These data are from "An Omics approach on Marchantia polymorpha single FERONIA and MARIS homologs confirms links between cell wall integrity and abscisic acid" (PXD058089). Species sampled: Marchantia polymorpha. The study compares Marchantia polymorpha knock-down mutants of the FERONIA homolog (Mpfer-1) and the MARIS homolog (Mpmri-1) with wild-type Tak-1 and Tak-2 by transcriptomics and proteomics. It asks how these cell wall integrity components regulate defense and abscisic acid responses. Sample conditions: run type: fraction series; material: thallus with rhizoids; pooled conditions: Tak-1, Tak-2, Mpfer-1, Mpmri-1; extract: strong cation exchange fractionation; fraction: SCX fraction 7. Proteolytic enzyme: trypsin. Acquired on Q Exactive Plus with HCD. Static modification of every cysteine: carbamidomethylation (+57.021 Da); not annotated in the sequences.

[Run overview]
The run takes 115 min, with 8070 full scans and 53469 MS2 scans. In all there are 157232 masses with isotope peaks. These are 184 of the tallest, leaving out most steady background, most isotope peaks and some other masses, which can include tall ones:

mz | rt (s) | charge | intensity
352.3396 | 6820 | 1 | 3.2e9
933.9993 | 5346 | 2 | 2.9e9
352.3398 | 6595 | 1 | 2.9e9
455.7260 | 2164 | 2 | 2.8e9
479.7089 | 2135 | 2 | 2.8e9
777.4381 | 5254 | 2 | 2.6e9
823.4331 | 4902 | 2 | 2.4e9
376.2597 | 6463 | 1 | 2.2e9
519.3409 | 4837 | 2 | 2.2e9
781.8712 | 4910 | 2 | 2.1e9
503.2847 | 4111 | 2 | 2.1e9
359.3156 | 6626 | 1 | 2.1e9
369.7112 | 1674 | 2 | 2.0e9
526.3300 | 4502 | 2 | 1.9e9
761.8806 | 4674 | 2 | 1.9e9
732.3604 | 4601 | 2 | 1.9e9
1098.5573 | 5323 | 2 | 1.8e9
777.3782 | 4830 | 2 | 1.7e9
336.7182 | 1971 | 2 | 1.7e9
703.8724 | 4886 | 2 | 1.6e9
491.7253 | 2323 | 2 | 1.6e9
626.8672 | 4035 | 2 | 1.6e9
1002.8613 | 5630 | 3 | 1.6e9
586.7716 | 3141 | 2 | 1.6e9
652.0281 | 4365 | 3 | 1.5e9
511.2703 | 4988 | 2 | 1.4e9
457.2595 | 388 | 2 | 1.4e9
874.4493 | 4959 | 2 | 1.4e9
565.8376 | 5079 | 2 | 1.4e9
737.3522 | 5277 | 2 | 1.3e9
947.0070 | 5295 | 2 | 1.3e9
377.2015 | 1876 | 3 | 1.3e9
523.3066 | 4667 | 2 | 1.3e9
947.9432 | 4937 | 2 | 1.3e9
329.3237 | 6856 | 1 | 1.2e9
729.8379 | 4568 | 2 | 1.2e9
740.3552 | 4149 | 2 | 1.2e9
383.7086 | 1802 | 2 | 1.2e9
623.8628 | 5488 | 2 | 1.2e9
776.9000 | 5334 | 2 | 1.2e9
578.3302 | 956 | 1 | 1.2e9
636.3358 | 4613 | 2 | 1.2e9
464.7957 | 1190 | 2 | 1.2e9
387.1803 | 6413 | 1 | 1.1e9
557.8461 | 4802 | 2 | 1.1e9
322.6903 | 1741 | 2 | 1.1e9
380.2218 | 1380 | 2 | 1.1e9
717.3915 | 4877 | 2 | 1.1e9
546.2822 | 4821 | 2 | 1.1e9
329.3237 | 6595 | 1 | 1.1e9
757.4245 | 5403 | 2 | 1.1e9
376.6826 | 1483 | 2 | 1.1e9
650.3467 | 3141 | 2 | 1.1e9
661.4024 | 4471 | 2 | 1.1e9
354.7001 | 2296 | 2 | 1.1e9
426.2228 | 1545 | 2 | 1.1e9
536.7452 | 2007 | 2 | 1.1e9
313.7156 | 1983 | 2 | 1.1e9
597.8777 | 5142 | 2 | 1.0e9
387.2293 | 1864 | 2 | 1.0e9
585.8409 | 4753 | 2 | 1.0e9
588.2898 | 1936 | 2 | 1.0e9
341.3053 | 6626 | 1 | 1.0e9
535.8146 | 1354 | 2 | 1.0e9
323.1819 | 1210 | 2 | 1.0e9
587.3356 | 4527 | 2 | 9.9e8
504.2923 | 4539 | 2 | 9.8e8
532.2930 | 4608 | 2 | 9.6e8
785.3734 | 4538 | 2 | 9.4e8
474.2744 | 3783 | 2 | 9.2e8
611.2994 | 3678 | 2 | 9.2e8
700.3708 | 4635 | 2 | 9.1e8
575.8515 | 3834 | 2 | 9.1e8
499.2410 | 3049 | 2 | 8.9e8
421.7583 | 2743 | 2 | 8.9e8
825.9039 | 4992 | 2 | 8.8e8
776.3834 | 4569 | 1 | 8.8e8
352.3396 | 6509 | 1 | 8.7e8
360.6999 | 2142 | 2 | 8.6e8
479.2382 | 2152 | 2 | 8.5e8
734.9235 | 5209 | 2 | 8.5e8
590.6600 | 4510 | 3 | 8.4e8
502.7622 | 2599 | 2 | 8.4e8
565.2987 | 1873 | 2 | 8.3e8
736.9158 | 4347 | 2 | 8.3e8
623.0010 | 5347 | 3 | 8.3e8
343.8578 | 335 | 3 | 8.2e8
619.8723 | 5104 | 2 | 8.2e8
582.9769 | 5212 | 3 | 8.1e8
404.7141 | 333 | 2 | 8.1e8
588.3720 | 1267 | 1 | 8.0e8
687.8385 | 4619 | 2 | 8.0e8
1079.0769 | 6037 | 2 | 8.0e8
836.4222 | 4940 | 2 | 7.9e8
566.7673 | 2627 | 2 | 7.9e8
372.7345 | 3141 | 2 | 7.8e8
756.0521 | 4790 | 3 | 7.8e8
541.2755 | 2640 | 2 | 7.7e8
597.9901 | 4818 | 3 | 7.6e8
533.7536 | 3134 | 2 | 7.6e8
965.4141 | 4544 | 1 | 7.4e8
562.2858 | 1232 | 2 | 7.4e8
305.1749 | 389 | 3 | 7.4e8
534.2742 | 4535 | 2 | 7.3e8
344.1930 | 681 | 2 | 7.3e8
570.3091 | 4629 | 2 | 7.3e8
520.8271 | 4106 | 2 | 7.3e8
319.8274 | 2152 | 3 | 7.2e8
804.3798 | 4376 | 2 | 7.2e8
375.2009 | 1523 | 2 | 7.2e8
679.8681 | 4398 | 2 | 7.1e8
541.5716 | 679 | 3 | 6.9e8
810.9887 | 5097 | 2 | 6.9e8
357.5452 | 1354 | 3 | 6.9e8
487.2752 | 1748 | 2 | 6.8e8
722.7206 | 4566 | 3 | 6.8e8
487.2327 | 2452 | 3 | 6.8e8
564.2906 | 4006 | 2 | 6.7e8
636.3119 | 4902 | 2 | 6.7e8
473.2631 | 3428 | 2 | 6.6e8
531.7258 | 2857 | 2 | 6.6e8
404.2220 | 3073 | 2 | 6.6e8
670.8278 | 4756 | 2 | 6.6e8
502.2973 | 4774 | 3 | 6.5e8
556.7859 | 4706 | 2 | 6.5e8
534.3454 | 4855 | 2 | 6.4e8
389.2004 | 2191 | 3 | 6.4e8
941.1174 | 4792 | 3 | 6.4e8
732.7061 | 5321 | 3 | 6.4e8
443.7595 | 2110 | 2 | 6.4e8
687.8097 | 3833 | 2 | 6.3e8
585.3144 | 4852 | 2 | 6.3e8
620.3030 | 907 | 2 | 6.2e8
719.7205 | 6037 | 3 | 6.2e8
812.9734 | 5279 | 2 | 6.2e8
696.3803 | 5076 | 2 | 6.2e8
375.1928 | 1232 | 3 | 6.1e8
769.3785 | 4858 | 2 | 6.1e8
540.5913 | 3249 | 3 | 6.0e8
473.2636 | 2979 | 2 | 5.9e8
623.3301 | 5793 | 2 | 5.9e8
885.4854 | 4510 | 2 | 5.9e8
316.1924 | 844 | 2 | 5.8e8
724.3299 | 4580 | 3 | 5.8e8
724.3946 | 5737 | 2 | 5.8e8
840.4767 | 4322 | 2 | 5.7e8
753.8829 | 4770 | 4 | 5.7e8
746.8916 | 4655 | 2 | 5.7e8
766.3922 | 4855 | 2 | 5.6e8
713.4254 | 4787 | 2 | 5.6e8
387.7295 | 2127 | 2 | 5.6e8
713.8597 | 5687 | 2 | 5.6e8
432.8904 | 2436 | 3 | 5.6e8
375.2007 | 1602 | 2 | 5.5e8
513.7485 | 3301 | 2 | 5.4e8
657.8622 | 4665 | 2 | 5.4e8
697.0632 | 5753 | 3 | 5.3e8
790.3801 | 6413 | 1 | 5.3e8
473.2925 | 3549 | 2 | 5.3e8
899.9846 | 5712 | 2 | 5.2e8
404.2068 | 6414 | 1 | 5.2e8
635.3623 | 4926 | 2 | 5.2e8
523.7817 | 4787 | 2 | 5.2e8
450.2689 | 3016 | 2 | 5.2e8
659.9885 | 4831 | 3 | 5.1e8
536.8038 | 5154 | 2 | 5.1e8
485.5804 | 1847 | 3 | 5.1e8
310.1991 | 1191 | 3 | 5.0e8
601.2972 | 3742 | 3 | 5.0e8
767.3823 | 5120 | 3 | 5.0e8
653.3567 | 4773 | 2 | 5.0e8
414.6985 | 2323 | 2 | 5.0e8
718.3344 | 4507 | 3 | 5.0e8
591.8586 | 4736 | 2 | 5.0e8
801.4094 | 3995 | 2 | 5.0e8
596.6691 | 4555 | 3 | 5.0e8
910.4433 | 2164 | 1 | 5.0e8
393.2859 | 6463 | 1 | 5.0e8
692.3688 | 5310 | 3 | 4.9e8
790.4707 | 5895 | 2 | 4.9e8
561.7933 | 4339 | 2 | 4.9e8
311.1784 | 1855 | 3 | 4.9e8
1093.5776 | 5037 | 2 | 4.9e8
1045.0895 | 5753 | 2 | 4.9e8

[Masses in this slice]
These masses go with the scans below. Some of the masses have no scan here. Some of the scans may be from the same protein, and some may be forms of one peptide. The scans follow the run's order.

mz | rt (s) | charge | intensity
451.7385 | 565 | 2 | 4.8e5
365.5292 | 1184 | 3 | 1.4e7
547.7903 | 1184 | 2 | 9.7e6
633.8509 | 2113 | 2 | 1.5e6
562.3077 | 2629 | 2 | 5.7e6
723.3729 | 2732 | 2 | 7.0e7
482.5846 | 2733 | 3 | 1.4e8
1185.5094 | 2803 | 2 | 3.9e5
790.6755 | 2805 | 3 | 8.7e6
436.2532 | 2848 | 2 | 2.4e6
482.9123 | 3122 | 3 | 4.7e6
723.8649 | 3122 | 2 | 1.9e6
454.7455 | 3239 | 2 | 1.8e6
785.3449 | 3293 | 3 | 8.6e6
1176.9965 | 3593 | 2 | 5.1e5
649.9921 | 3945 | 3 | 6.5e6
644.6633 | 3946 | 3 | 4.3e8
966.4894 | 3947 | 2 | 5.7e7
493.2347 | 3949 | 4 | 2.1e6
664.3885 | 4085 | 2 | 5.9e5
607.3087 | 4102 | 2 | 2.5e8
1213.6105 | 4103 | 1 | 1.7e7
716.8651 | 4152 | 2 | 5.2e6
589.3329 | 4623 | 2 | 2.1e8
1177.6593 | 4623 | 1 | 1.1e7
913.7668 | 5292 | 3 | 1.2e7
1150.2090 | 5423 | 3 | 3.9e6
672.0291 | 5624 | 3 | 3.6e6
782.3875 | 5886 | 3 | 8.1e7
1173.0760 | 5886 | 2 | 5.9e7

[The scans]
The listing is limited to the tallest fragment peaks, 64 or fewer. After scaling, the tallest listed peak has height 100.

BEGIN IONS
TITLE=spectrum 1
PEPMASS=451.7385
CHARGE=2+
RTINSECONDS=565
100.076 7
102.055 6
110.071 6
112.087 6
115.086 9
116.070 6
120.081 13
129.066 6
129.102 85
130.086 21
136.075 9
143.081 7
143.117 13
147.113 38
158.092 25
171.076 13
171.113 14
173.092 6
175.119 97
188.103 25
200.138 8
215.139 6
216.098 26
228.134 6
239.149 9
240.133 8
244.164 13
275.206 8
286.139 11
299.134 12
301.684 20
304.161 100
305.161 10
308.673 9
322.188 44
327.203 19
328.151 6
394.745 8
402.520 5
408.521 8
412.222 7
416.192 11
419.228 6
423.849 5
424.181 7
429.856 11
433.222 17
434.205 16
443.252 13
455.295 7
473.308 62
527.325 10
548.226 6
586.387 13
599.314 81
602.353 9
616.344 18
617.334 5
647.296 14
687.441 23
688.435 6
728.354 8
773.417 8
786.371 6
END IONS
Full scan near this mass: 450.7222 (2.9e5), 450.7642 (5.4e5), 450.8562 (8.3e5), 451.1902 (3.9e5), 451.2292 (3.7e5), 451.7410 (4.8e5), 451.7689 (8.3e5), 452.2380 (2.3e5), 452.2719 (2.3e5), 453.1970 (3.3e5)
Peptide matches:
1. VRVEDER [very likely, 95%]
Matched peaks: y1 (175.119); y2 (304.161); y4 (548.226); y5 (647.296); b5 (599.314); b6 (728.354); y1-NH3 (158.092); y6-NH3 (786.371); b2-NH3 (239.149); imm(E) (102.055); imm(R-NH3) (112.087)

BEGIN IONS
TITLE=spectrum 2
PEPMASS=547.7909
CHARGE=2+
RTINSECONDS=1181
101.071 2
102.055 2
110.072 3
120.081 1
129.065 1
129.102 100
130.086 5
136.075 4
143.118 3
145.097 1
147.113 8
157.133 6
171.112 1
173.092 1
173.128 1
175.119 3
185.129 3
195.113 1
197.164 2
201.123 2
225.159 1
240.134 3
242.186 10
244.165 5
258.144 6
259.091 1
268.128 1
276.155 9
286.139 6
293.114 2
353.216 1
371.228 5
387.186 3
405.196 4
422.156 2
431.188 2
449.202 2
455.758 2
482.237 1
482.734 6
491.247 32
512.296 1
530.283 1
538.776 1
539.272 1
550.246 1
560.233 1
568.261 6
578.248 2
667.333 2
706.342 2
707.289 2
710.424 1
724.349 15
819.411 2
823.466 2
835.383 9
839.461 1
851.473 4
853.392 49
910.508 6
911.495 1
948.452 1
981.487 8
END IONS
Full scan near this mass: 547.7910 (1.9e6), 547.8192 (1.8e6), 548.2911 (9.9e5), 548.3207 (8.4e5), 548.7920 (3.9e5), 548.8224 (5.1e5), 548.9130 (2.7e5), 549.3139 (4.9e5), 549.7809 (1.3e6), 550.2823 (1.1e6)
Peptide matches:
1. IKEGVYEEK [near certain, 99%]
Matched peaks: y1 (147.113); y2 (276.155); y3 (405.196); y4 (568.261); y5 (667.333); y6 (724.349); y7 (853.392); y8 (981.487); y8^2 (491.247); b2 (242.186); b3 (371.228); y1-H2O (129.102); y1-NH3 (130.086); y2-H2O (258.144); y3-H2O (387.186); y4-H2O (550.246); y6-H2O (706.342); y7-H2O (835.383); y8-H2O^2 (482.237); y8-NH3^2 (482.734); b2-NH3 (225.159); b3-H2O (353.216); precursor-NH3^2 (539.272); internal EE (259.091); internal EGV-H2O (268.128); internal EGV (286.139); internal YE (293.114); internal YEE (422.156); internal EGVY (449.202); imm(E) (102.055); imm(Y) (136.075)

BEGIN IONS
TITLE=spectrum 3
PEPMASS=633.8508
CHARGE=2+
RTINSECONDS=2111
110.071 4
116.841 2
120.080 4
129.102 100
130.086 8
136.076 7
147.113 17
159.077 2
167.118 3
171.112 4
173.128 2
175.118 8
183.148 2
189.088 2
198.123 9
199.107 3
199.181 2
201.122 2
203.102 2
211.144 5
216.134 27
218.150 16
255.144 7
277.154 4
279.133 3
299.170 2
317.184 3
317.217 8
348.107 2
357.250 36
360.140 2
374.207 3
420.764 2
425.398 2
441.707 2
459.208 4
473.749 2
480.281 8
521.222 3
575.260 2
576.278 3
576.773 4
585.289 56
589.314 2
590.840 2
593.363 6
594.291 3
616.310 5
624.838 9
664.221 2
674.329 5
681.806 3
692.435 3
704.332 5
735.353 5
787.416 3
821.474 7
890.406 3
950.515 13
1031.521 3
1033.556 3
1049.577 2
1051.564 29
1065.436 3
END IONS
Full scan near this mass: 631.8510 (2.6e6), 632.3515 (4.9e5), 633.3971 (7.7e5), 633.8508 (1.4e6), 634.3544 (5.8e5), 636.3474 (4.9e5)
Peptide matches:
1. SKTEEVIYVAK [near certain, 99%]
Matched peaks: y1 (147.113); y2 (218.150); y3 (317.217); y4 (480.281); y5 (593.363); y6 (692.435); y7 (821.474); y8 (950.515); y9 (1051.564); b2 (216.134); b3 (317.184); b5 (575.260); b6 (674.329); b7 (787.416); y1-H2O (129.102); y1-NH3 (130.086); y2-NH3 (201.122); y9-H2O (1033.556); b2-H2O (198.123); b2-NH3 (199.107); b3-H2O (299.170); b5-H2O^2 (279.133); precursor-H2O^2 (624.838); internal TEE (360.140); internal TEEV (459.208); imm(Y) (136.076)

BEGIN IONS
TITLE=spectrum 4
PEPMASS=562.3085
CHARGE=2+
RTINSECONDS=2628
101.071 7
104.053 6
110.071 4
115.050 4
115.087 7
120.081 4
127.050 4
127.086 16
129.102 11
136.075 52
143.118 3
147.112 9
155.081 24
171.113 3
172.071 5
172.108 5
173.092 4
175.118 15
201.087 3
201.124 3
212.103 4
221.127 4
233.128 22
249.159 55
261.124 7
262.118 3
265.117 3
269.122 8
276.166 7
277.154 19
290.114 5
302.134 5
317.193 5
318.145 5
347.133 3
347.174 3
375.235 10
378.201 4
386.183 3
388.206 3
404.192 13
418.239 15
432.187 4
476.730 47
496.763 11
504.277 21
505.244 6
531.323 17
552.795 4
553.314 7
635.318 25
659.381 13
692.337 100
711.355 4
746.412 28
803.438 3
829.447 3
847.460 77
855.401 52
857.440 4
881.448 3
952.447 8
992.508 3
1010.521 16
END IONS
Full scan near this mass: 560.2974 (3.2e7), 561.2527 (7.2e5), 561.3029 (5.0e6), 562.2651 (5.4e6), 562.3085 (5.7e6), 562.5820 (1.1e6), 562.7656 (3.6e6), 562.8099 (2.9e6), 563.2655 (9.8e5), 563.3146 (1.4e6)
Peptide matches:
1. IYTSQLTAAR [near certain, 99%]
Matched peaks: y1 (175.118); y3 (317.193); y4 (418.239); y5 (531.323); y6 (659.381); y7 (746.412); y8 (847.460); y9 (1010.521); b2 (277.154); b3 (378.201); y8-H2O (829.447); y9-H2O (992.508); y9-H2O^2 (496.763); a2 (249.159); imm(Q) (101.071); imm(Y) (136.075)
Looks chimeric with: GGGPYGMEVTR/2 at m/z 562.26, with b2 (115.050); b3 (172.071); b4 (269.122); y2 (276.166); y3 (375.235); b5 (432.187); y4 (504.277); y5 (635.318); y6 (692.337); y7 (855.401); y8 (952.447)

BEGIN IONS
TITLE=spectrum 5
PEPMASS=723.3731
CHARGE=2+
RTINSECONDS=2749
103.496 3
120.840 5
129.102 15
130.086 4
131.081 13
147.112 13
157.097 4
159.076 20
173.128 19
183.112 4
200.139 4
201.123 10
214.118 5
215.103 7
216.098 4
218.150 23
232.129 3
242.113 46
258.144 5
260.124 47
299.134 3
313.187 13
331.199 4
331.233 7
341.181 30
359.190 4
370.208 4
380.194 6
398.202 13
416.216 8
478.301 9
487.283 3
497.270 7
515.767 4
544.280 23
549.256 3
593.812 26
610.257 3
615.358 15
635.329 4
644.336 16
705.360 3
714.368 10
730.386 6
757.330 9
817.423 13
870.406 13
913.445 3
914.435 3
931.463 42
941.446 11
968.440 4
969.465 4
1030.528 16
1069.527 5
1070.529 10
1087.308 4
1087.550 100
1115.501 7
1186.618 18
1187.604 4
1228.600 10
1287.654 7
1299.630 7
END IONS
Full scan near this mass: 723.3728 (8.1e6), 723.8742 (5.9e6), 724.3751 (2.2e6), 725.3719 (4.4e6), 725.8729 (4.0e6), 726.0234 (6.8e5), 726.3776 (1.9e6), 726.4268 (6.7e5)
Peptide matches:
1. SATVGVNSDHFIAK [near certain, 99%]
Matched peaks: y1 (147.112); y2 (218.150); y3 (331.233); y4 (478.301); y5 (615.358); y6 (730.386); y7 (817.423); y8 (931.463); y9 (1030.528); y9^2 (515.767); y10 (1087.550); y10^2 (544.280); y11 (1186.618); y11^2 (593.812); y12^2 (644.336); b2 (159.076); b3 (260.124); b4 (359.190); b5 (416.216); b10 (968.440); b11 (1115.501); b12 (1228.600); b13 (1299.630); y1-H2O (129.102); y1-NH3 (130.086); y2-H2O (200.139); y2-NH3 (201.123); y8-H2O (913.445); y8-NH3 (914.435); y10-NH3 (1070.529); y12-H2O^2 (635.329); b3-H2O (242.113); b4-H2O (341.181); b5-H2O (398.202); b6-H2O (497.270); b11-H2O^2 (549.256); a2 (131.081); a3 (232.129); a4 (331.199); precursor-H2O^2 (714.368); internal VG (157.097); internal VN (214.118); internal TVG (258.144); internal VGVN (370.208)

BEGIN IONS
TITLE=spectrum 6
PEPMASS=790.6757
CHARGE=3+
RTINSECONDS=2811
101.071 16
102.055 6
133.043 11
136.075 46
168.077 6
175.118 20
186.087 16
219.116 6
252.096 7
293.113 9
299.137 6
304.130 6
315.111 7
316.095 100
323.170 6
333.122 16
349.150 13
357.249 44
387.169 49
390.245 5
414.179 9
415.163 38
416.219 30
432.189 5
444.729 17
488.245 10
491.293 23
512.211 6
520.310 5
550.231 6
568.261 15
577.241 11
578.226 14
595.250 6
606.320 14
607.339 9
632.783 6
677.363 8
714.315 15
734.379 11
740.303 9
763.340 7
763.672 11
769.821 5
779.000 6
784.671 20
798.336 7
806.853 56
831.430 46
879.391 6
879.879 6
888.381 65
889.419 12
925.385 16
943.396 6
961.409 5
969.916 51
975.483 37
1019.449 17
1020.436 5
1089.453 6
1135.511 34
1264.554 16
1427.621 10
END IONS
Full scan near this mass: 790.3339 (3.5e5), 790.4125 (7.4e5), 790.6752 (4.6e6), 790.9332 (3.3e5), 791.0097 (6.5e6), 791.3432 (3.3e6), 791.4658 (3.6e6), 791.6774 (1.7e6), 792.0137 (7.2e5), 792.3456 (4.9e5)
Peptide matches:
1. QGM(ox)VYYGQYECSGPGADTSKR [near certain, 99%]
Matched peaks: y1 (175.118); y3 (390.245); y4 (491.293); y5 (606.320); y6 (677.363); y7 (734.379); y8 (831.430); y8^2 (416.219); y9^2 (444.729); y10 (975.483); y10^2 (488.245); y11 (1135.511); y11^2 (568.261); y12 (1264.554); y12^2 (632.783); y13 (1427.621); y13^2 (714.315); y15^2 (806.853); y16^2 (888.381); y17^2 (969.916); y18^2 (1019.449); b2 (186.087); b3 (333.122); b4 (432.189); b5 (595.250); b8 (943.396); y15-NH3^2 (798.336); y16-NH3^2 (879.879); y17-NH3^2 (961.409); b2-H2O (168.077); b3-H2O (315.111); b3-NH3 (316.095); b4-H2O (414.179); b4-NH3 (415.163); b5-H2O (577.241); b5-NH3 (578.226); b6-H2O (740.303); b8-H2O (925.385); a1 (101.071); precursor-H2O^3 (784.671); internal YE (293.113); internal GM(ox)V (304.130); internal YGQ (349.150); internal YYGQ (512.211); imm(E) (102.055); imm(C(cam)) (133.043); imm(Y) (136.075)

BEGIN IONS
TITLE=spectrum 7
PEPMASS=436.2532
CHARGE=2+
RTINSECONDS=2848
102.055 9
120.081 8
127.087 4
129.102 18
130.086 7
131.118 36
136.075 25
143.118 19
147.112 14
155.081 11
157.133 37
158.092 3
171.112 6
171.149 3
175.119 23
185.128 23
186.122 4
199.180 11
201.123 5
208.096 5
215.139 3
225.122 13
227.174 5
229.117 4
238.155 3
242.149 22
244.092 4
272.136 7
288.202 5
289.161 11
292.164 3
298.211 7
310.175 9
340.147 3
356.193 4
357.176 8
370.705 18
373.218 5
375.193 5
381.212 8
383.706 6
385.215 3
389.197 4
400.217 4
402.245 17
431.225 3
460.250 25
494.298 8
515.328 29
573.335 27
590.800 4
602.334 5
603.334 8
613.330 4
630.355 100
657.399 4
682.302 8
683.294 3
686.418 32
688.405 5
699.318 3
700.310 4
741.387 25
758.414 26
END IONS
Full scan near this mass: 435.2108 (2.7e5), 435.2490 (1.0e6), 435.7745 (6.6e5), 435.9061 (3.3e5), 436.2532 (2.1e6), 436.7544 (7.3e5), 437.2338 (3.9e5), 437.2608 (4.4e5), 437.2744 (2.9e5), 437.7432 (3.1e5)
Peptide matches:
1. LQDLLNR [very likely, 90%]
2. IQDILNR [long shot, 5%]
These differ only by I and L, which have the same mass.
Matched peaks for the first candidate: y1 (175.119); y2 (289.161); y3 (402.245); y4 (515.328); y5 (630.355); y6 (758.414); b2 (242.149); b3 (357.176); y1-NH3 (158.092); y2-NH3 (272.136); y3-NH3 (385.215); y5-NH3 (613.330); y6-NH3 (741.387); y6-H2O^2 (370.705); b2-NH3 (225.122); b3-NH3 (340.147); internal LL-CO (199.180); internal DL-CO (201.123); internal LL (227.174); internal DL (229.117); internal QD (244.092)

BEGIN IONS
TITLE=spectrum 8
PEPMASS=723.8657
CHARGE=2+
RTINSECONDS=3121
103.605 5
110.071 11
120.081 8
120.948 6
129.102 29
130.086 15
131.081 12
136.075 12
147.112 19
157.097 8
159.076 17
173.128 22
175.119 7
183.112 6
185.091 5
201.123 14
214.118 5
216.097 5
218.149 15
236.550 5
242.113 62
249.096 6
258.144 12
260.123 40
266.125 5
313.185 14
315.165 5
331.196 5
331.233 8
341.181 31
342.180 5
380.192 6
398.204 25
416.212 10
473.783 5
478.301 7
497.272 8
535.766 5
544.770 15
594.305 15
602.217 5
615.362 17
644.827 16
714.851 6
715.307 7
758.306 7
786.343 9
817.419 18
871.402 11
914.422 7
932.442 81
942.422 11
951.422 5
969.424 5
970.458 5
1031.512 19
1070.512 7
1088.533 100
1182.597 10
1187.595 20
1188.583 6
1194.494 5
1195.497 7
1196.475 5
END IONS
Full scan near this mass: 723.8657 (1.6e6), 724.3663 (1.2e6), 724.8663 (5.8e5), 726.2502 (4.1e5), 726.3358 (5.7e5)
Against scan 5, the neutral mass is about 0.99 Da heavier. The peaks in common include that scan's b3, b5, y1, y2, y3, y4, y5 and y7. Moved by the same mass, divided by the ion's charge: that scan's b10 to 969.424, y8 to 932.442, y9 to 1031.512, y10 to 1088.533, y10^2 to 544.770.
Peptide matches:
1. SATVGVN(deam)SDHFIAK [near certain, 99%]
Matched peaks: y1 (147.112); y2 (218.149); y3 (331.233); y4 (478.301); y5 (615.362); y7 (817.419); y8 (932.442); y9 (1031.512); y10 (1088.533); y10^2 (544.770); y11 (1187.595); y11^2 (594.305); y12^2 (644.827); b2 (159.076); b3 (260.123); b5 (416.212); b10 (969.424); y1-H2O (129.102); y1-NH3 (130.086); y2-NH3 (201.123); y10-H2O^2 (535.766); b3-H2O (242.113); b4-H2O (341.181); b5-H2O (398.204); b6-H2O (497.272); b10-H2O (951.422); a2 (131.081); precursor-H2O^2 (714.851); internal VG (157.097); internal TVG (258.144); imm(H) (110.071); imm(F) (120.081)

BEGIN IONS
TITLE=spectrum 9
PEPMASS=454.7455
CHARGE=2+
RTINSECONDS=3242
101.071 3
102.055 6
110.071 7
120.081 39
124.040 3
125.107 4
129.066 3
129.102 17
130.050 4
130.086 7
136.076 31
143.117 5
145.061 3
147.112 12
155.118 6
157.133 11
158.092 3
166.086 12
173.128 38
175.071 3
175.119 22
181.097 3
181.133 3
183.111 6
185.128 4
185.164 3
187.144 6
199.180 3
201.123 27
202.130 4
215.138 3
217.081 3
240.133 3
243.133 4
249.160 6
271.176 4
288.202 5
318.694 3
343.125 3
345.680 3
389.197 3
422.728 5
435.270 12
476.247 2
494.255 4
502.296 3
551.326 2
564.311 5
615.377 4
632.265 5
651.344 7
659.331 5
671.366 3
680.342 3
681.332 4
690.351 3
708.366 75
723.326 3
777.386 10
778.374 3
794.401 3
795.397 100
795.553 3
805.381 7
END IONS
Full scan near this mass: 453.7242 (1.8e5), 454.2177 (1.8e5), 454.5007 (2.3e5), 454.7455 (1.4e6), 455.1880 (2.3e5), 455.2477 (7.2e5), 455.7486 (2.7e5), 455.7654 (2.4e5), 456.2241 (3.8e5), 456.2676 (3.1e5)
Peptide matches:
1. LSGSEFLR [near certain, 99%]
Matched peaks: y1 (175.119); y2 (288.202); y3 (435.270); y4 (564.311); y5 (651.344); y6 (708.366); y7 (795.397); b2 (201.123); y1-NH3 (158.092); y2-NH3 (271.176); y6-H2O (690.351); y6-H2O^2 (345.680); y7-H2O (777.386); y7-NH3 (778.374); y7-H2O^2 (389.197); b2-H2O (183.111); b3-H2O (240.133); a2 (173.128); internal SG (145.061); internal SE (217.081); imm(E) (102.055); imm(F) (120.081)

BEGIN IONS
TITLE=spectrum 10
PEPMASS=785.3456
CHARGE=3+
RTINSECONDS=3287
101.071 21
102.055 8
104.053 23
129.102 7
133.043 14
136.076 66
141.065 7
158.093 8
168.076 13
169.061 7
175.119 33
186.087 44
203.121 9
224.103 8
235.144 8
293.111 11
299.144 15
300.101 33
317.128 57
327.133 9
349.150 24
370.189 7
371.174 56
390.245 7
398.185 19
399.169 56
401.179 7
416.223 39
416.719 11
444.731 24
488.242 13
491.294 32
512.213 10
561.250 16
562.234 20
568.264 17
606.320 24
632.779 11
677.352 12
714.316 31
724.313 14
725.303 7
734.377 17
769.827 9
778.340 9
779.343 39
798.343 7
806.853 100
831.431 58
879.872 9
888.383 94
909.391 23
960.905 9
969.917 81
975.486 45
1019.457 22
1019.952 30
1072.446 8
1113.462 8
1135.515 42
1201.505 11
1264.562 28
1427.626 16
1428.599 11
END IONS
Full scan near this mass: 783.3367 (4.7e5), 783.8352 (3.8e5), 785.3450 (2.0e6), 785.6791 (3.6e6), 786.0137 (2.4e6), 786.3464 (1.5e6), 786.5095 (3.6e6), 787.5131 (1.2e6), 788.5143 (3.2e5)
Compared with scan 6, the neutral mass is about 15.99 Da lighter. Recurring here: that scan's y12, y12^2, y13, y13^2, y15^2, y16^2, y17^2 and y18^2. Moved by the same mass: scan 6's b3 to 317.128.
Peptide matches:
1. QGMVYYGQYECSGPGADTSKR [near certain, 99%]
Matched peaks: y1 (175.119); y3 (390.245); y4 (491.294); y5 (606.320); y6 (677.352); y7 (734.377); y8 (831.431); y8^2 (416.223); y9^2 (444.731); y10 (975.486); y10^2 (488.242); y11 (1135.515); y11^2 (568.264); y12 (1264.562); y12^2 (632.779); y13 (1427.626); y13^2 (714.316); y14^2 (778.340); y15^2 (806.853); y16^2 (888.383); y17^2 (969.917); y18^2 (1019.457); b2 (186.087); b3 (317.128); y14-NH3^2 (769.827); y15-NH3^2 (798.343); y16-NH3^2 (879.872); y17-H2O^2 (960.905); b2-H2O (168.076); b2-NH3 (169.061); b3-NH3 (300.101); b4-H2O (398.185); b4-NH3 (399.169); b5-H2O (561.250); b5-NH3 (562.234); b6-H2O (724.313); b6-NH3 (725.303); b8-H2O (909.391); b9-H2O (1072.446); b10-H2O (1201.505); a1 (101.071); a2 (158.093); precursor-H2O^3 (779.343); internal YE (293.111); internal YY (327.133); internal YGQ (349.150); internal YYGQ (512.213); imm(E) (102.055); imm(M) (104.053); imm(C(cam)) (133.043); imm(Y) (136.076); y18^2+i (1019.952)

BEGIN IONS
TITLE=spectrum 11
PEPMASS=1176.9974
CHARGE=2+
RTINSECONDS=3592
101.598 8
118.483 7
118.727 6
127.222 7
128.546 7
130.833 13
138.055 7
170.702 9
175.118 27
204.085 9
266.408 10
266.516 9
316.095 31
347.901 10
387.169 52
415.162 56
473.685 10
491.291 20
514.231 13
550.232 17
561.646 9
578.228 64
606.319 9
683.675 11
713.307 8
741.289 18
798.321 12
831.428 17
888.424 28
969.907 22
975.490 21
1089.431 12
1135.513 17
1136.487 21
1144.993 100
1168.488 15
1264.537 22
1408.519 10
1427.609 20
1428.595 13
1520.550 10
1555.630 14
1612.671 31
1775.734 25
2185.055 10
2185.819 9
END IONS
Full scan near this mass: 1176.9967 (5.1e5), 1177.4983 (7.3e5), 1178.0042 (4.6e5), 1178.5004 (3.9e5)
Compared with scan 6, this peptide measures about 17.03 Da lighter. Recurring here: that scan's y4, y5, y8, y10, y11, y12, y13 and y17^2. Shifted by that mass: that scan's b3 to 316.095, b4 to 415.162, b5 to 578.228.
Peptide matches:
1. (pyro)-QGM(ox)VYYGQYECSGPGADTSKR [near certain, 99%]
Matched peaks: y1 (175.118); y4 (491.291); y5 (606.319); y8 (831.428); y10 (975.490); y11 (1135.513); y12 (1264.537); y13 (1427.609); y16 (1775.734); y17^2 (969.907); b3 (316.095); b4 (415.162); b5 (578.228); b6 (741.289); b7 (798.321); b9 (1089.431); b5-CH4SO (514.231); a4 (387.169); a5 (550.232); precursor-CH4SO^2 (1144.993); precursor-NH3^2 (1168.488)

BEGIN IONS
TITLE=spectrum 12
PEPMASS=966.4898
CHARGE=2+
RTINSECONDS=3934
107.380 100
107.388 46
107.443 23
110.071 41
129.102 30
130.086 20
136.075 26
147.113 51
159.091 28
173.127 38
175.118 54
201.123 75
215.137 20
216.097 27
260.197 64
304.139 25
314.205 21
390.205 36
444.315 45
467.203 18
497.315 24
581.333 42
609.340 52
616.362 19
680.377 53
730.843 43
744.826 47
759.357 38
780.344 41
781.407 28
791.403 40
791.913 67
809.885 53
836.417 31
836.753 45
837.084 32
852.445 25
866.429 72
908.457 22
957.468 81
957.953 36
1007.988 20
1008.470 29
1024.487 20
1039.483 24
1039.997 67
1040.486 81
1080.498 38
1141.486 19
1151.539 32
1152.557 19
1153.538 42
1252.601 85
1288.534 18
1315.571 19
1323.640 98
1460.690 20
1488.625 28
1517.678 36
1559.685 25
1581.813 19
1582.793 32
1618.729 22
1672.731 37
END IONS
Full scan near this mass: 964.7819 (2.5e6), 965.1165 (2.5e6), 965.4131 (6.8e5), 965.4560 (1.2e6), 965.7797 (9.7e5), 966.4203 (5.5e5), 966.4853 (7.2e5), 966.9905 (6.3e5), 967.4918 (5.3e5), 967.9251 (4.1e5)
Peptide matches:
1. TVITGHATAGDEYGDALLK [near certain, 99%]
Matched peaks: y1 (147.113); y2 (260.197); y4 (444.315); y6 (616.362); y8 (908.457); y10 (1080.498); y11 (1151.539); y12 (1252.601); y13 (1323.640); y14 (1460.690); y14^2 (730.843); y15^2 (759.357); y16 (1618.729); y16^2 (809.885); y17^2 (866.429); b2 (201.123); b3 (314.205); b6 (609.340); b7 (680.377); b8 (781.407); b9 (852.445); b11 (1024.487); b12 (1153.538); b15 (1488.625); b15^2 (744.826); b16 (1559.685); b16^2 (780.344); y1-H2O (129.102); y1-NH3 (130.086); a2 (173.127); a6 (581.333); precursor-H2O^2 (957.468); precursor-NH3^2 (957.953); internal IT (215.137); imm(H) (110.071); imm(Y) (136.075)

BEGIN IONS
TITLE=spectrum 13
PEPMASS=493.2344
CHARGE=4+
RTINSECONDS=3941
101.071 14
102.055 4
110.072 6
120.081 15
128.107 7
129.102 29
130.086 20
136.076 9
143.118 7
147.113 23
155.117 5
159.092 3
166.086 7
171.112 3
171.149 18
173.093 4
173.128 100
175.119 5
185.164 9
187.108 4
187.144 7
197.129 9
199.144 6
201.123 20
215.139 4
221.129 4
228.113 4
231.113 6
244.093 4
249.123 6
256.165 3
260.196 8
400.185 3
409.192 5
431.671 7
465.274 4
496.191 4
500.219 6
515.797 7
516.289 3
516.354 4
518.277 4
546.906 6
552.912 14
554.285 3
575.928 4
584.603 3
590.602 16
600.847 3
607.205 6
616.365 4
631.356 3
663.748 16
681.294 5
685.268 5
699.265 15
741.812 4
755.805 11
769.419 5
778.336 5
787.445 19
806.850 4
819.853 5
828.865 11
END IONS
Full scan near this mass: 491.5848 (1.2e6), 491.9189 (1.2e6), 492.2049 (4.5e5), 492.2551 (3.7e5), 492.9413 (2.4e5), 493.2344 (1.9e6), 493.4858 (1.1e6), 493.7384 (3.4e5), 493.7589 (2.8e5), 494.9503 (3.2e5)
Against scan 12, this peptide measures about 37.94 Da heavier. The peaks in common include that scan's b2, y1, y2 and y6. Moved by the same mass, divided by the ion's charge: that scan's y15^2 to 778.336, y16^2 to 828.865.
Peptide matches:
1. TVITGHATAGDEYGDALLK with a calcium ion in place of two protons (+37.947 Da); the site is not settled [very likely, 90%]
Matched peaks: y1 (147.113); y2 (260.196); y3^2 (187.144); y6 (616.365); y13^2 (681.294); y14^3 (500.219); y15^2 (778.336); y16^2 (828.865); y16^3 (552.912); y17^3 (590.602); b2 (201.123); y1-H2O (129.102); y1-NH3 (130.086); y16-H2O^2 (819.853); a2 (173.128); internal AT (173.093); internal IT-H2O (197.129); internal IT (215.139); internal GDA (244.093); imm(E) (102.055); imm(H) (110.072); imm(Y) (136.076)

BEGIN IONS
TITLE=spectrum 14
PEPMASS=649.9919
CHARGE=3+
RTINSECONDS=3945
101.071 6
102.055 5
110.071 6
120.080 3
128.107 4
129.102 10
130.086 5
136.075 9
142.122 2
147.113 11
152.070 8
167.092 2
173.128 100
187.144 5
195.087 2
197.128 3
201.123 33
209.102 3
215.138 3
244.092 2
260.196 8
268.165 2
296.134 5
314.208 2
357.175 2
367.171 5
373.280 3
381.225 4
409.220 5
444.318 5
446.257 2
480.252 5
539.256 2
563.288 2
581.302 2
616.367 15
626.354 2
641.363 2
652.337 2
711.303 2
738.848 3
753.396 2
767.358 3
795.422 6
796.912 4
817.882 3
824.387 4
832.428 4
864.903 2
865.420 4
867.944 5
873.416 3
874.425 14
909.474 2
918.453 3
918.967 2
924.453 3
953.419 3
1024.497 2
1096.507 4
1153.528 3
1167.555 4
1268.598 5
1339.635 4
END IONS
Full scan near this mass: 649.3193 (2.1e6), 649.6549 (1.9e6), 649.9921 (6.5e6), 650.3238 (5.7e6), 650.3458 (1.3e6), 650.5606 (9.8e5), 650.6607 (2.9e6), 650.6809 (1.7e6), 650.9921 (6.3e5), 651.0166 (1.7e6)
Peptide matches: unknown

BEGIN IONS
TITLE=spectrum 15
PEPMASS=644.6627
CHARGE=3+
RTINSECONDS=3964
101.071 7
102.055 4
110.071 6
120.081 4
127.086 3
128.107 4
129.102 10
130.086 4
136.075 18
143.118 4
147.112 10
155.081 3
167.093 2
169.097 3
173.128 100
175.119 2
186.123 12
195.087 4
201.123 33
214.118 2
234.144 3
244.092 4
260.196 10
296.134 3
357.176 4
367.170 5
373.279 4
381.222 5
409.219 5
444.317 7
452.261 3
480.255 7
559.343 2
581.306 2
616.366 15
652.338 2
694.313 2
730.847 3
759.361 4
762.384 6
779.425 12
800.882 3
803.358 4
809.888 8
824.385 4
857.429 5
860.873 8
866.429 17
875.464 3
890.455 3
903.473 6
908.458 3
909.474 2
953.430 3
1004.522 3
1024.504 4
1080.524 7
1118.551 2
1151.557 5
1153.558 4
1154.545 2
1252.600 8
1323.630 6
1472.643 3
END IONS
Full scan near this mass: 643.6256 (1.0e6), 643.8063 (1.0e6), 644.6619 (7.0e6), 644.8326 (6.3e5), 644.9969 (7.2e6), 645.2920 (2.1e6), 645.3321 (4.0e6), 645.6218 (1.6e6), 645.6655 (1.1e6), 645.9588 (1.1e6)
The same neutral mass as scan 12, at another charge. The peaks in common include scan 12's y8, y11, y12, y13, y14^2, y15^2, y16^2 and y17^2.
Peptide matches:
1. TVITGHATAGDEYGDALLK [near certain, 99%]
Matched peaks: y1 (147.112); y2 (260.196); y3 (373.279); y4 (444.317); y5 (559.343); y6 (616.366); y7 (779.425); y8 (908.458); y10 (1080.524); y11 (1151.557); y12 (1252.600); y13 (1323.630); y14^2 (730.847); y15^2 (759.361); y16^2 (809.888); y17^2 (866.429); b2 (201.123); b10 (909.474); b11 (1024.504); b12 (1153.558); y1-H2O (129.102); y1-NH3 (130.086); y8-H2O (890.455); y16-H2O^2 (800.882); y17-H2O^2 (857.429); a2 (173.128); internal GH-CO (167.093); internal GH (195.087); internal AGD (244.092); internal TGH (296.134); internal GDAL (357.176); internal TGHA (367.170); internal ITGH (409.219); imm(E) (102.055); imm(H) (110.071); imm(Y) (136.075)

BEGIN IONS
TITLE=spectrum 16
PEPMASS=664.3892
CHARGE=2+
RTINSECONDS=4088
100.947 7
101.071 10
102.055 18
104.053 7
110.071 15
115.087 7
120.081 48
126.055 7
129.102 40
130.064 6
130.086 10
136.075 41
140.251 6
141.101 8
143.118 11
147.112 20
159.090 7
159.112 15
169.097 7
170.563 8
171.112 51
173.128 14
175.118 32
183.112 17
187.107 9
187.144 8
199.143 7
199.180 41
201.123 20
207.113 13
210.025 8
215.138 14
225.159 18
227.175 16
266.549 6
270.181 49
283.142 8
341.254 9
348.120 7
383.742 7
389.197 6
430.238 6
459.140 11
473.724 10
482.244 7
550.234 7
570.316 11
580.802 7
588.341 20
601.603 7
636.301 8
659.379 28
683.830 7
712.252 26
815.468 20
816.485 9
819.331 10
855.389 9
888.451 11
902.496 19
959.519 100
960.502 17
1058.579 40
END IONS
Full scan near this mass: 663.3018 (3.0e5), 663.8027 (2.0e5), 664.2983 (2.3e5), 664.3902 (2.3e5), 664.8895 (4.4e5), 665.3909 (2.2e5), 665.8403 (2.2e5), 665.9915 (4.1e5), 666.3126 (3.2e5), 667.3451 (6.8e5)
Peptide matches:
1. VAVVGSGVAGLTAAR [near certain, 99%]
Matched peaks: y1 (175.118); y6 (588.341); y7 (659.379); y9 (815.468); y10 (902.496); y11 (959.519); y12 (1058.579); b2 (171.112); b3 (270.181); b7 (570.316); a2 (143.118)

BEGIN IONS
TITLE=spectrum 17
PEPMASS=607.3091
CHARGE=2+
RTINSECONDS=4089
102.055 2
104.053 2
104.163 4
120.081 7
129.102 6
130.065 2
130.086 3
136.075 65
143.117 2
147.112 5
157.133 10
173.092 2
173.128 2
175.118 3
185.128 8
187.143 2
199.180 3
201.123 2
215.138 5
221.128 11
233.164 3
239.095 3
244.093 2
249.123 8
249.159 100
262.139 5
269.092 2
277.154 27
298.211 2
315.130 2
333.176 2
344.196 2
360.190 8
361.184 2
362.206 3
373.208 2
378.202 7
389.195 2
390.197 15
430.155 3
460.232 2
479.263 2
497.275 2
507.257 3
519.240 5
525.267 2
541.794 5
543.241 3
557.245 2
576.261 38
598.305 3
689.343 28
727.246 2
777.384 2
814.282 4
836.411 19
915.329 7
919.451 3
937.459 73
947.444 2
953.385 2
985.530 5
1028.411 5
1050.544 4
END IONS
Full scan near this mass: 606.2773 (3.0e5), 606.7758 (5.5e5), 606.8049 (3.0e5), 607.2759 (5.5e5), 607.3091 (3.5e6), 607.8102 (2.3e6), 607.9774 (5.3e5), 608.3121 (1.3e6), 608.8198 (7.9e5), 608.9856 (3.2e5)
Peptide matches:
1. YITFIGEGADK [near certain, 99%]
Matched peaks: y1 (147.112); y2 (262.139); y3 (333.176); y4 (390.197); y5 (519.240); y6 (576.261); y7 (689.343); y8 (836.411); y9 (937.459); y10 (1050.544); b2 (277.154); b3 (378.202); b4 (525.267); y1-H2O (129.102); y1-NH3 (130.086); y9-H2O (919.451); y9-H2O^2 (460.232); b3-H2O (360.190); b4-H2O (507.257); a2 (249.159); a4 (497.275); precursor-H2O^2 (598.305); internal IT-CO (187.143); internal IT (215.138); internal TF-CO (221.128); internal GEG (244.093); internal TF (249.123); internal GEGA (315.130); internal ITF-H2O (344.196); internal ITF (362.206); imm(E) (102.055); imm(F) (120.081); imm(Y) (136.075)

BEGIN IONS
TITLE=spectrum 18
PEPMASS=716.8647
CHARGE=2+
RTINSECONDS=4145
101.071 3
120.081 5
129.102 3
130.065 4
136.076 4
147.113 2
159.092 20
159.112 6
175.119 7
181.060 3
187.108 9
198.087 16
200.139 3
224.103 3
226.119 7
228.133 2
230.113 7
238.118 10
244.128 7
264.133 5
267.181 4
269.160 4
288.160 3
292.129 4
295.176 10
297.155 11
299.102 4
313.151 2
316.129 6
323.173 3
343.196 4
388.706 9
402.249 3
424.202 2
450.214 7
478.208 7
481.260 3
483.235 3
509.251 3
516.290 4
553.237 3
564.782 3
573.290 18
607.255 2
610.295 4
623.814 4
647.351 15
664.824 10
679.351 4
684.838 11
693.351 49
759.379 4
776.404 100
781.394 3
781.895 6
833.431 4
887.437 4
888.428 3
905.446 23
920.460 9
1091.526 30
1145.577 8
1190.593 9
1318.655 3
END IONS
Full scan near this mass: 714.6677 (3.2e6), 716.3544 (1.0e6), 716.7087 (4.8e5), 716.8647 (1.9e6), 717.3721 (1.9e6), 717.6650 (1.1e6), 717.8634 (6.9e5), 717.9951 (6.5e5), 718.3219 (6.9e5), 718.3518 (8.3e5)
Peptide matches:
1. SVTPQSWPGQFAK [near certain, 99%]
Matched peaks: y1 (147.113); y6 (647.351); y7 (833.431); y8 (920.460); y10 (1145.577); y10^2 (573.290); y11^2 (623.814); b2 (187.108); y1-H2O (129.102); y2-H2O (200.139); y10-NH3^2 (564.782); a2 (159.112); internal PQS (313.151); imm(Q) (101.071); imm(F) (120.081); imm(W) (159.092)

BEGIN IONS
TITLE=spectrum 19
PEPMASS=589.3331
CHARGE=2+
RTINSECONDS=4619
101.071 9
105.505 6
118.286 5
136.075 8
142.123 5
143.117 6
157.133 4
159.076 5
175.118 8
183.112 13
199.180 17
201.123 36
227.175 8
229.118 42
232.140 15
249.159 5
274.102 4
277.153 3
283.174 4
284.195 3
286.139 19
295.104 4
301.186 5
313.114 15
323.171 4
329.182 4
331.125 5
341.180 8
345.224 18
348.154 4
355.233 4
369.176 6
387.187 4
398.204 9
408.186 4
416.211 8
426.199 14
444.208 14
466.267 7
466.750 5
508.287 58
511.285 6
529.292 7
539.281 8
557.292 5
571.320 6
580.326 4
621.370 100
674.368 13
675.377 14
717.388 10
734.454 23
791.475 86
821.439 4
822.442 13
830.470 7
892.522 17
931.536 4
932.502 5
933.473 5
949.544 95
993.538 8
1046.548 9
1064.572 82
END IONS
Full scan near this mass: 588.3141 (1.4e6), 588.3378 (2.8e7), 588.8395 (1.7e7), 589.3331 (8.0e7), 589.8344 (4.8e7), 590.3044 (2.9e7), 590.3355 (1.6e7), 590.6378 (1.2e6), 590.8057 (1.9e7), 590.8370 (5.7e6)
Peptide matches:
1. IDGTGIIYLGR [near certain, 99%]
Matched peaks: y1 (175.118); y2 (232.140); y3 (345.224); y4 (508.287); y5 (621.370); y6 (734.454); y7 (791.475); y8 (892.522); y9 (949.544); y10 (1064.572); b2 (229.118); b3 (286.139); b4 (387.187); b5 (444.208); b6 (557.292); y9-H2O (931.536); y9-H2O^2 (466.267); b4-H2O (369.176); b5-H2O (426.199); b6-H2O (539.281); a2 (201.123); a5 (416.211); precursor-H2O^2 (580.326); internal GT (159.076); internal II-CO (199.180); internal II (227.175); internal IY-CO (249.159); internal DGT (274.102); internal IY (277.153); internal GII (284.195); internal GTGI (329.182); internal DGTG (331.125); imm(Y) (136.075)

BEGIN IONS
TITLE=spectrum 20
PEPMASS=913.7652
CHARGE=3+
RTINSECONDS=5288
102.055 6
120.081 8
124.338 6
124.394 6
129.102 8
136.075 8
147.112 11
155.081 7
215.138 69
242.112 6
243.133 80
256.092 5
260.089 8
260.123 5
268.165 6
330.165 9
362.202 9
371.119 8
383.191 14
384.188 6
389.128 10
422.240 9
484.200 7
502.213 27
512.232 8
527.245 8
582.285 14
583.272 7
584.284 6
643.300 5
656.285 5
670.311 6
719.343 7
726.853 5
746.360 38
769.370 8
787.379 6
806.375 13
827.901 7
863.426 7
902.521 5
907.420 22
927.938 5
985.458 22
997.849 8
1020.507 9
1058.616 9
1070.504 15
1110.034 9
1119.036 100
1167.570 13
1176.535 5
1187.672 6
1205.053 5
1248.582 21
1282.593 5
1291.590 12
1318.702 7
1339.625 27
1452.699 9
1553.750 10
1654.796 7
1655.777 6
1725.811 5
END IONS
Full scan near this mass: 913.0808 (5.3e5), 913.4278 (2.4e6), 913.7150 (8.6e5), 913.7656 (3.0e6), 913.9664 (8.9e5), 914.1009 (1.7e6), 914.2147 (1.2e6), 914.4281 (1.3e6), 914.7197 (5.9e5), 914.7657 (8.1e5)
Peptide matches:
1. IESGDPGIDEATTLGDFLTSHGYSQK with an M+1 precursor [near certain, 99%]
Matched peaks: y1 (147.112); y3 (362.202); y5 (582.285); y6 (719.343); y7 (806.375); y8 (907.420); y9 (1020.507); y10 (1167.570); y10^2 (584.284); y11 (1282.593); y12 (1339.625); y12^2 (670.311); y13 (1452.699); y13^2 (726.853); y14 (1553.750); y15 (1654.796); y15^2 (827.901); y16 (1725.811); y16^2 (863.426); y17^2 (927.938); y18^2 (985.458); y20^2 (1070.504); y21^2 (1119.036); y22^2 (1176.535); y23^2 (1205.053); y24^2 (1248.582); b2 (243.133); b3 (330.165); b5 (502.213); b7 (656.285); b8 (769.370); y1-H2O (129.102); y21-H2O^2 (1110.034); b5-H2O (484.200); a2 (215.138); internal PG (155.081); internal SGD (260.089); internal PGI (268.165); internal DPGI (383.191); internal ESGD (389.128); internal PGIDE (512.232); internal PGIDEA (583.272); imm(E) (102.055); imm(F) (120.081); imm(Y) (136.075)

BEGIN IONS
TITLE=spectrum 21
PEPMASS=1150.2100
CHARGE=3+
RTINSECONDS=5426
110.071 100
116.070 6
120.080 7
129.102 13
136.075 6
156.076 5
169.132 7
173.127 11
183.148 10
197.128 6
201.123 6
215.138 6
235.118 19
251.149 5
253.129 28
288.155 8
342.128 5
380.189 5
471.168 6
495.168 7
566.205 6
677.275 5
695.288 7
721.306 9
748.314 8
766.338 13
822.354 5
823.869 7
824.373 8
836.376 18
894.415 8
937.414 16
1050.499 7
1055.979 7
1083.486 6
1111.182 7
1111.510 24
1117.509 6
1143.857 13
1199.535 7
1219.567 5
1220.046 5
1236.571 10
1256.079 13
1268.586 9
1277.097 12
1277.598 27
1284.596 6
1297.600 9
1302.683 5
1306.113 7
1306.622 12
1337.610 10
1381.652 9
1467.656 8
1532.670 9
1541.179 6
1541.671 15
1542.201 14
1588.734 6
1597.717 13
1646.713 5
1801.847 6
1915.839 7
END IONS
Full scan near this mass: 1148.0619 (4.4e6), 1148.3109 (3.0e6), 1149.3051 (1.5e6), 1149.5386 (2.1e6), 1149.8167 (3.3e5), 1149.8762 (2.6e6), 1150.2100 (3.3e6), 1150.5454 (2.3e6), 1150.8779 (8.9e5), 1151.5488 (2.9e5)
Peptide matches:
1. SLSYEDAKPFLTDSFVN(deam)GHTWITPEDEIHP with an M+2 precursor [very likely, 90%]
Matched peaks: y1 (116.070); y2 (253.129); y7 (836.376); y8 (937.414); y9 (1050.499); y10 (1236.571); y11 (1337.610); y14 (1646.713); y14^2 (823.869); y22^2 (1277.097); b2 (201.123); b3 (288.155); b6 (695.288); b7 (766.338); b8 (894.415); b23^2 (1306.113); b27^2 (1541.179); b28^2 (1597.717); y2-H2O (235.118); y6-H2O (721.306); y21-H2O^2 (1219.567); y21-NH3^2 (1220.046); y22-NH3^2 (1268.586); b6-H2O (677.275); b7-H2O (748.314); b23-NH3^2 (1297.600); b26-H2O^2 (1467.656); b27-NH3^2 (1532.670); b28-H2O^2 (1588.734); a2 (173.127); precursor-NH3^3 (1143.857); internal LT-H2O (197.128); internal LT (215.138); internal IH (251.149); internal PED (342.128); internal EIH (380.189); internal PEDE (471.168); internal SYED (495.168); imm(H) (110.071); imm(F) (120.080); imm(Y) (136.075); y14^2+i (824.373); y22^2+i (1277.598); b23^2+i (1306.622); b27^2+i (1541.671)

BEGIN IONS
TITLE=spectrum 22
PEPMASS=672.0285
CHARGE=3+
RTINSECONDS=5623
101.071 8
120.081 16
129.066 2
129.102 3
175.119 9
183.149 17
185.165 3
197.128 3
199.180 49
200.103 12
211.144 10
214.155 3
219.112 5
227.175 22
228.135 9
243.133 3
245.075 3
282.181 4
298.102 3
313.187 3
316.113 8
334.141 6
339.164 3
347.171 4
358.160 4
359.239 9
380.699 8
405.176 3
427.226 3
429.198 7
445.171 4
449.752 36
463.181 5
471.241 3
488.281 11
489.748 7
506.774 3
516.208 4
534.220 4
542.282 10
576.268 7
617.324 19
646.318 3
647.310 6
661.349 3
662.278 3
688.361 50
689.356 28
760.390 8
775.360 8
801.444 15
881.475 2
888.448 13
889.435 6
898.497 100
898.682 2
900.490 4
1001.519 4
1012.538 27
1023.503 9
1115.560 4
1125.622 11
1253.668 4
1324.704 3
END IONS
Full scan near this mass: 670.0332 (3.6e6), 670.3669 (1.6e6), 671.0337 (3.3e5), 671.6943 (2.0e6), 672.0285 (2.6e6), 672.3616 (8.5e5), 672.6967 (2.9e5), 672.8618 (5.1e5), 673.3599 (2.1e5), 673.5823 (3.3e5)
Peptide matches:
1. IIEDAFAQLNPLAEEALR with an M+1 precursor [near certain, 99%]
Matched peaks: y1 (175.119); y3 (359.239); y4 (488.281); y5 (617.324); y6 (688.361); y7 (801.444); y8 (898.497); y8^2 (449.752); y9 (1012.538); y9^2 (506.774); y10 (1125.622); y11 (1253.668); y12 (1324.704); b2 (227.175); b4 (471.241); b5 (542.282); b6 (689.356); b7 (760.390); b8 (888.448); b9 (1001.519); b10 (1115.560); y8-NH3 (881.475); a2 (199.180); a6 (661.349); internal PL-CO (183.149); internal AQ (200.103); internal PL (211.144); internal AF (219.112); internal LN (228.135); internal IE (243.133); internal ED (245.075); internal PLA (282.181); internal EDA-H2O (298.102); internal AQL (313.187); internal EDA (316.113); internal DAF (334.141); internal FAQ (347.171); internal IED (358.160); internal DAFA (405.176); internal AQLN (427.226); internal IEDA (429.198); internal EDAF (463.181); imm(Q) (101.071); imm(F) (120.081)

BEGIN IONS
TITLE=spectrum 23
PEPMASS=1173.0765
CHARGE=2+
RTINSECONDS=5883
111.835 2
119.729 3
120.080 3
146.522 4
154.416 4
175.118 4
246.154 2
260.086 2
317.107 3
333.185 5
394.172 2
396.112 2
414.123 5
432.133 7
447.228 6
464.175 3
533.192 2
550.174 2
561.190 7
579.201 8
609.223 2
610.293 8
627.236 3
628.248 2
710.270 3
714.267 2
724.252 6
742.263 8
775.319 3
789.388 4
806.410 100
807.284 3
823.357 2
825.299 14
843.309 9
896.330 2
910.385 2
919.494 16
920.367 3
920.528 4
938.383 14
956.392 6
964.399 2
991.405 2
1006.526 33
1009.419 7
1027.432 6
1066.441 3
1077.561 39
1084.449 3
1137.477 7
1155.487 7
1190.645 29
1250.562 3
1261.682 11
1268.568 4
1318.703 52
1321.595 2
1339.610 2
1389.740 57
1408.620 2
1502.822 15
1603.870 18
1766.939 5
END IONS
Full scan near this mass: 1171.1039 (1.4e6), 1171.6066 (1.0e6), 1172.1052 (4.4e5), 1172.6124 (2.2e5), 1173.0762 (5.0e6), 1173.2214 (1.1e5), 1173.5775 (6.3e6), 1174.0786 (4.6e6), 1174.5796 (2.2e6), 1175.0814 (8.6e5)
Peptide matches:
1. DGSGDFYTIAGALASIPVYNSAR [near certain, 99%]
Matched peaks: y1 (175.118); y2 (246.154); y3 (333.185); y4 (447.228); y5 (610.293); y7 (806.410); y8 (919.494); y9 (1006.526); y10 (1077.561); y11 (1190.645); y12 (1261.682); y13 (1318.703); y14 (1389.740); y15 (1502.822); y16 (1603.870); y17 (1766.939); b3 (260.086); b4 (317.107); b5 (432.133); b6 (579.201); b7 (742.263); b8 (843.309); b9 (956.392); b10 (1027.432); b11 (1084.449); b12 (1155.487); b13 (1268.568); b14 (1339.610); y7-NH3 (789.388); b5-H2O (414.123); b6-H2O (561.190); b7-H2O (724.252); b8-H2O (825.299); b9-H2O (938.383); b10-H2O (1009.419); b11-H2O (1066.441); b12-H2O (1137.477); b13-H2O (1250.562); b14-H2O (1321.595); b15-H2O (1408.620); a7 (714.267); imm(F) (120.080)

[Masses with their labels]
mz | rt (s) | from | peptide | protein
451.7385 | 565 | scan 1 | VRVEDER | Amine oxidase domain-containing protein (A0AAF6BW84)
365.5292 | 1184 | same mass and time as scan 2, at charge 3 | IKEGVYEEK | Pectinesterase (A0A176WRJ2)
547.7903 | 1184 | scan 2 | IKEGVYEEK | Pectinesterase (A0A176WRJ2)
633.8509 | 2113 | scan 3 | SKTEEVIYVAK | Pectinesterase (A0A176WRJ2)
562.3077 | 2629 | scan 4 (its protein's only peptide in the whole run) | IYTSQLTAAR | HECT-type E3 ubiquitin transferase (A0A176VT18) (rests on one peptide)
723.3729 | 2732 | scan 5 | SATVGVNSDHFIAK | Pectinesterase (A0A176WRJ2)
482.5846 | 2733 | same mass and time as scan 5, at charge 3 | SATVGVNSDHFIAK | Pectinesterase (A0A176WRJ2)
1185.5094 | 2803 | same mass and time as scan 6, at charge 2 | QGM(ox)VYYGQYECSGPGADTSKR | Pectinesterase (A0A176WRJ2)
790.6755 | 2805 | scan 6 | QGM(ox)VYYGQYECSGPGADTSKR | Pectinesterase (A0A176WRJ2)
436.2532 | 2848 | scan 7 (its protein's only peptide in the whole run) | LQDLLNR | DNA mismatch repair proteins mutS family domain-containing protein (A0A2R6XCH8) (rests on one peptide)
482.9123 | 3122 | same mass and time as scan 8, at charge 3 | SATVGVN(deam)SDHFIAK | Pectinesterase (A0A176WRJ2)
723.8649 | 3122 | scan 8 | SATVGVN(deam)SDHFIAK | Pectinesterase (A0A176WRJ2)
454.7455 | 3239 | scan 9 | LSGSEFLR | Uncharacterized protein (A0A176WQC0)
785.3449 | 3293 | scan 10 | QGMVYYGQYECSGPGADTSKR | Pectinesterase (A0A176WRJ2)
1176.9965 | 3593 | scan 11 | (pyro)-QGM(ox)VYYGQYECSGPGADTSKR | Pectinesterase (A0A176WRJ2)
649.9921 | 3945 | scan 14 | unknown | -
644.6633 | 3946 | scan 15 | TVITGHATAGDEYGDALLK | Pectinesterase (A0A176WRJ2)
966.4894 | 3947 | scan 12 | TVITGHATAGDEYGDALLK | Pectinesterase (A0A176WRJ2)
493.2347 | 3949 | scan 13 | TVITGHATAGDEYGDALLK, carrying a calcium ion in place of two protons (+37.947 Da) at an undetermined site | Pectinesterase (A0A176WRJ2)
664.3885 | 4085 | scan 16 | VAVVGSGVAGLTAAR | Amine oxidase domain-containing protein (A0AAF6BW84)
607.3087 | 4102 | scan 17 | YITFIGEGADK | Pectinesterase (A0A176WRJ2)
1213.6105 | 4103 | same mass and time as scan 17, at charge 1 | YITFIGEGADK | Pectinesterase (A0A176WRJ2)
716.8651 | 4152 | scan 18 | SVTPQSWPGQFAK | Uncharacterized protein (A0A176WQC0)
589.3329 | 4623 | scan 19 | IDGTGIIYLGR | Pectinesterase (A0A176WRJ2)
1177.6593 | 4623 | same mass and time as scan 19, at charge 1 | IDGTGIIYLGR | Pectinesterase (A0A176WRJ2)
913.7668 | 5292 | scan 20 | IESGDPGIDEATTLGDFLTSHGYSQK with an M+1 precursor | Amine oxidase domain-containing protein (A0AAF6BW84)
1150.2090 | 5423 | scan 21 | SLSYEDAKPFLTDSFVN(deam)GHTWITPEDEIHP with an M+2 precursor | Pectinesterase (A0A176WRJ2)
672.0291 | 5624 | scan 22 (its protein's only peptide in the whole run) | IIEDAFAQLNPLAEEALR with an M+1 precursor | HECT-type E3 ubiquitin transferase (A0A176VT18) (rests on one peptide)
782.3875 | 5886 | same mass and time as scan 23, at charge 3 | DGSGDFYTIAGALASIPVYNSAR | Pectinesterase (A0A176WRJ2)
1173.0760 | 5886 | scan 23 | DGSGDFYTIAGALASIPVYNSAR | Pectinesterase (A0A176WRJ2)

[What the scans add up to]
- Scans 1, 16 and 20: 3 peptides of Amine oxidase domain-containing protein (Mp_7g04870, A0AAF6BW84). These scans cover residues 11-25, 143-168 and 257-263 of its 889 residues.
- Scans 2, 3, 5, 6, 8, 10, 11, 12, 13, 15, 17, 19, 21 and 23: 9 peptides of Pectinesterase (AXG93_1154s1860, A0A176WRJ2). These scans cover residues 105-138, 143-151, 160-189, 193-206, 315-325, 358-378 and 384-413 of its 413 residues.
- Scans 4 and 22: 2 peptides of HECT-type E3 ubiquitin transferase (AXG93_4625s1040, A0A176VT18). These scans cover residues 653-662 and 683-700 of its 1037 residues.
- Scans 9 and 18: 2 peptides of Uncharacterized protein (AXG93_1299s1150, A0A176WQC0). These scans cover residues 63-70 and 401-413 of its 504 residues.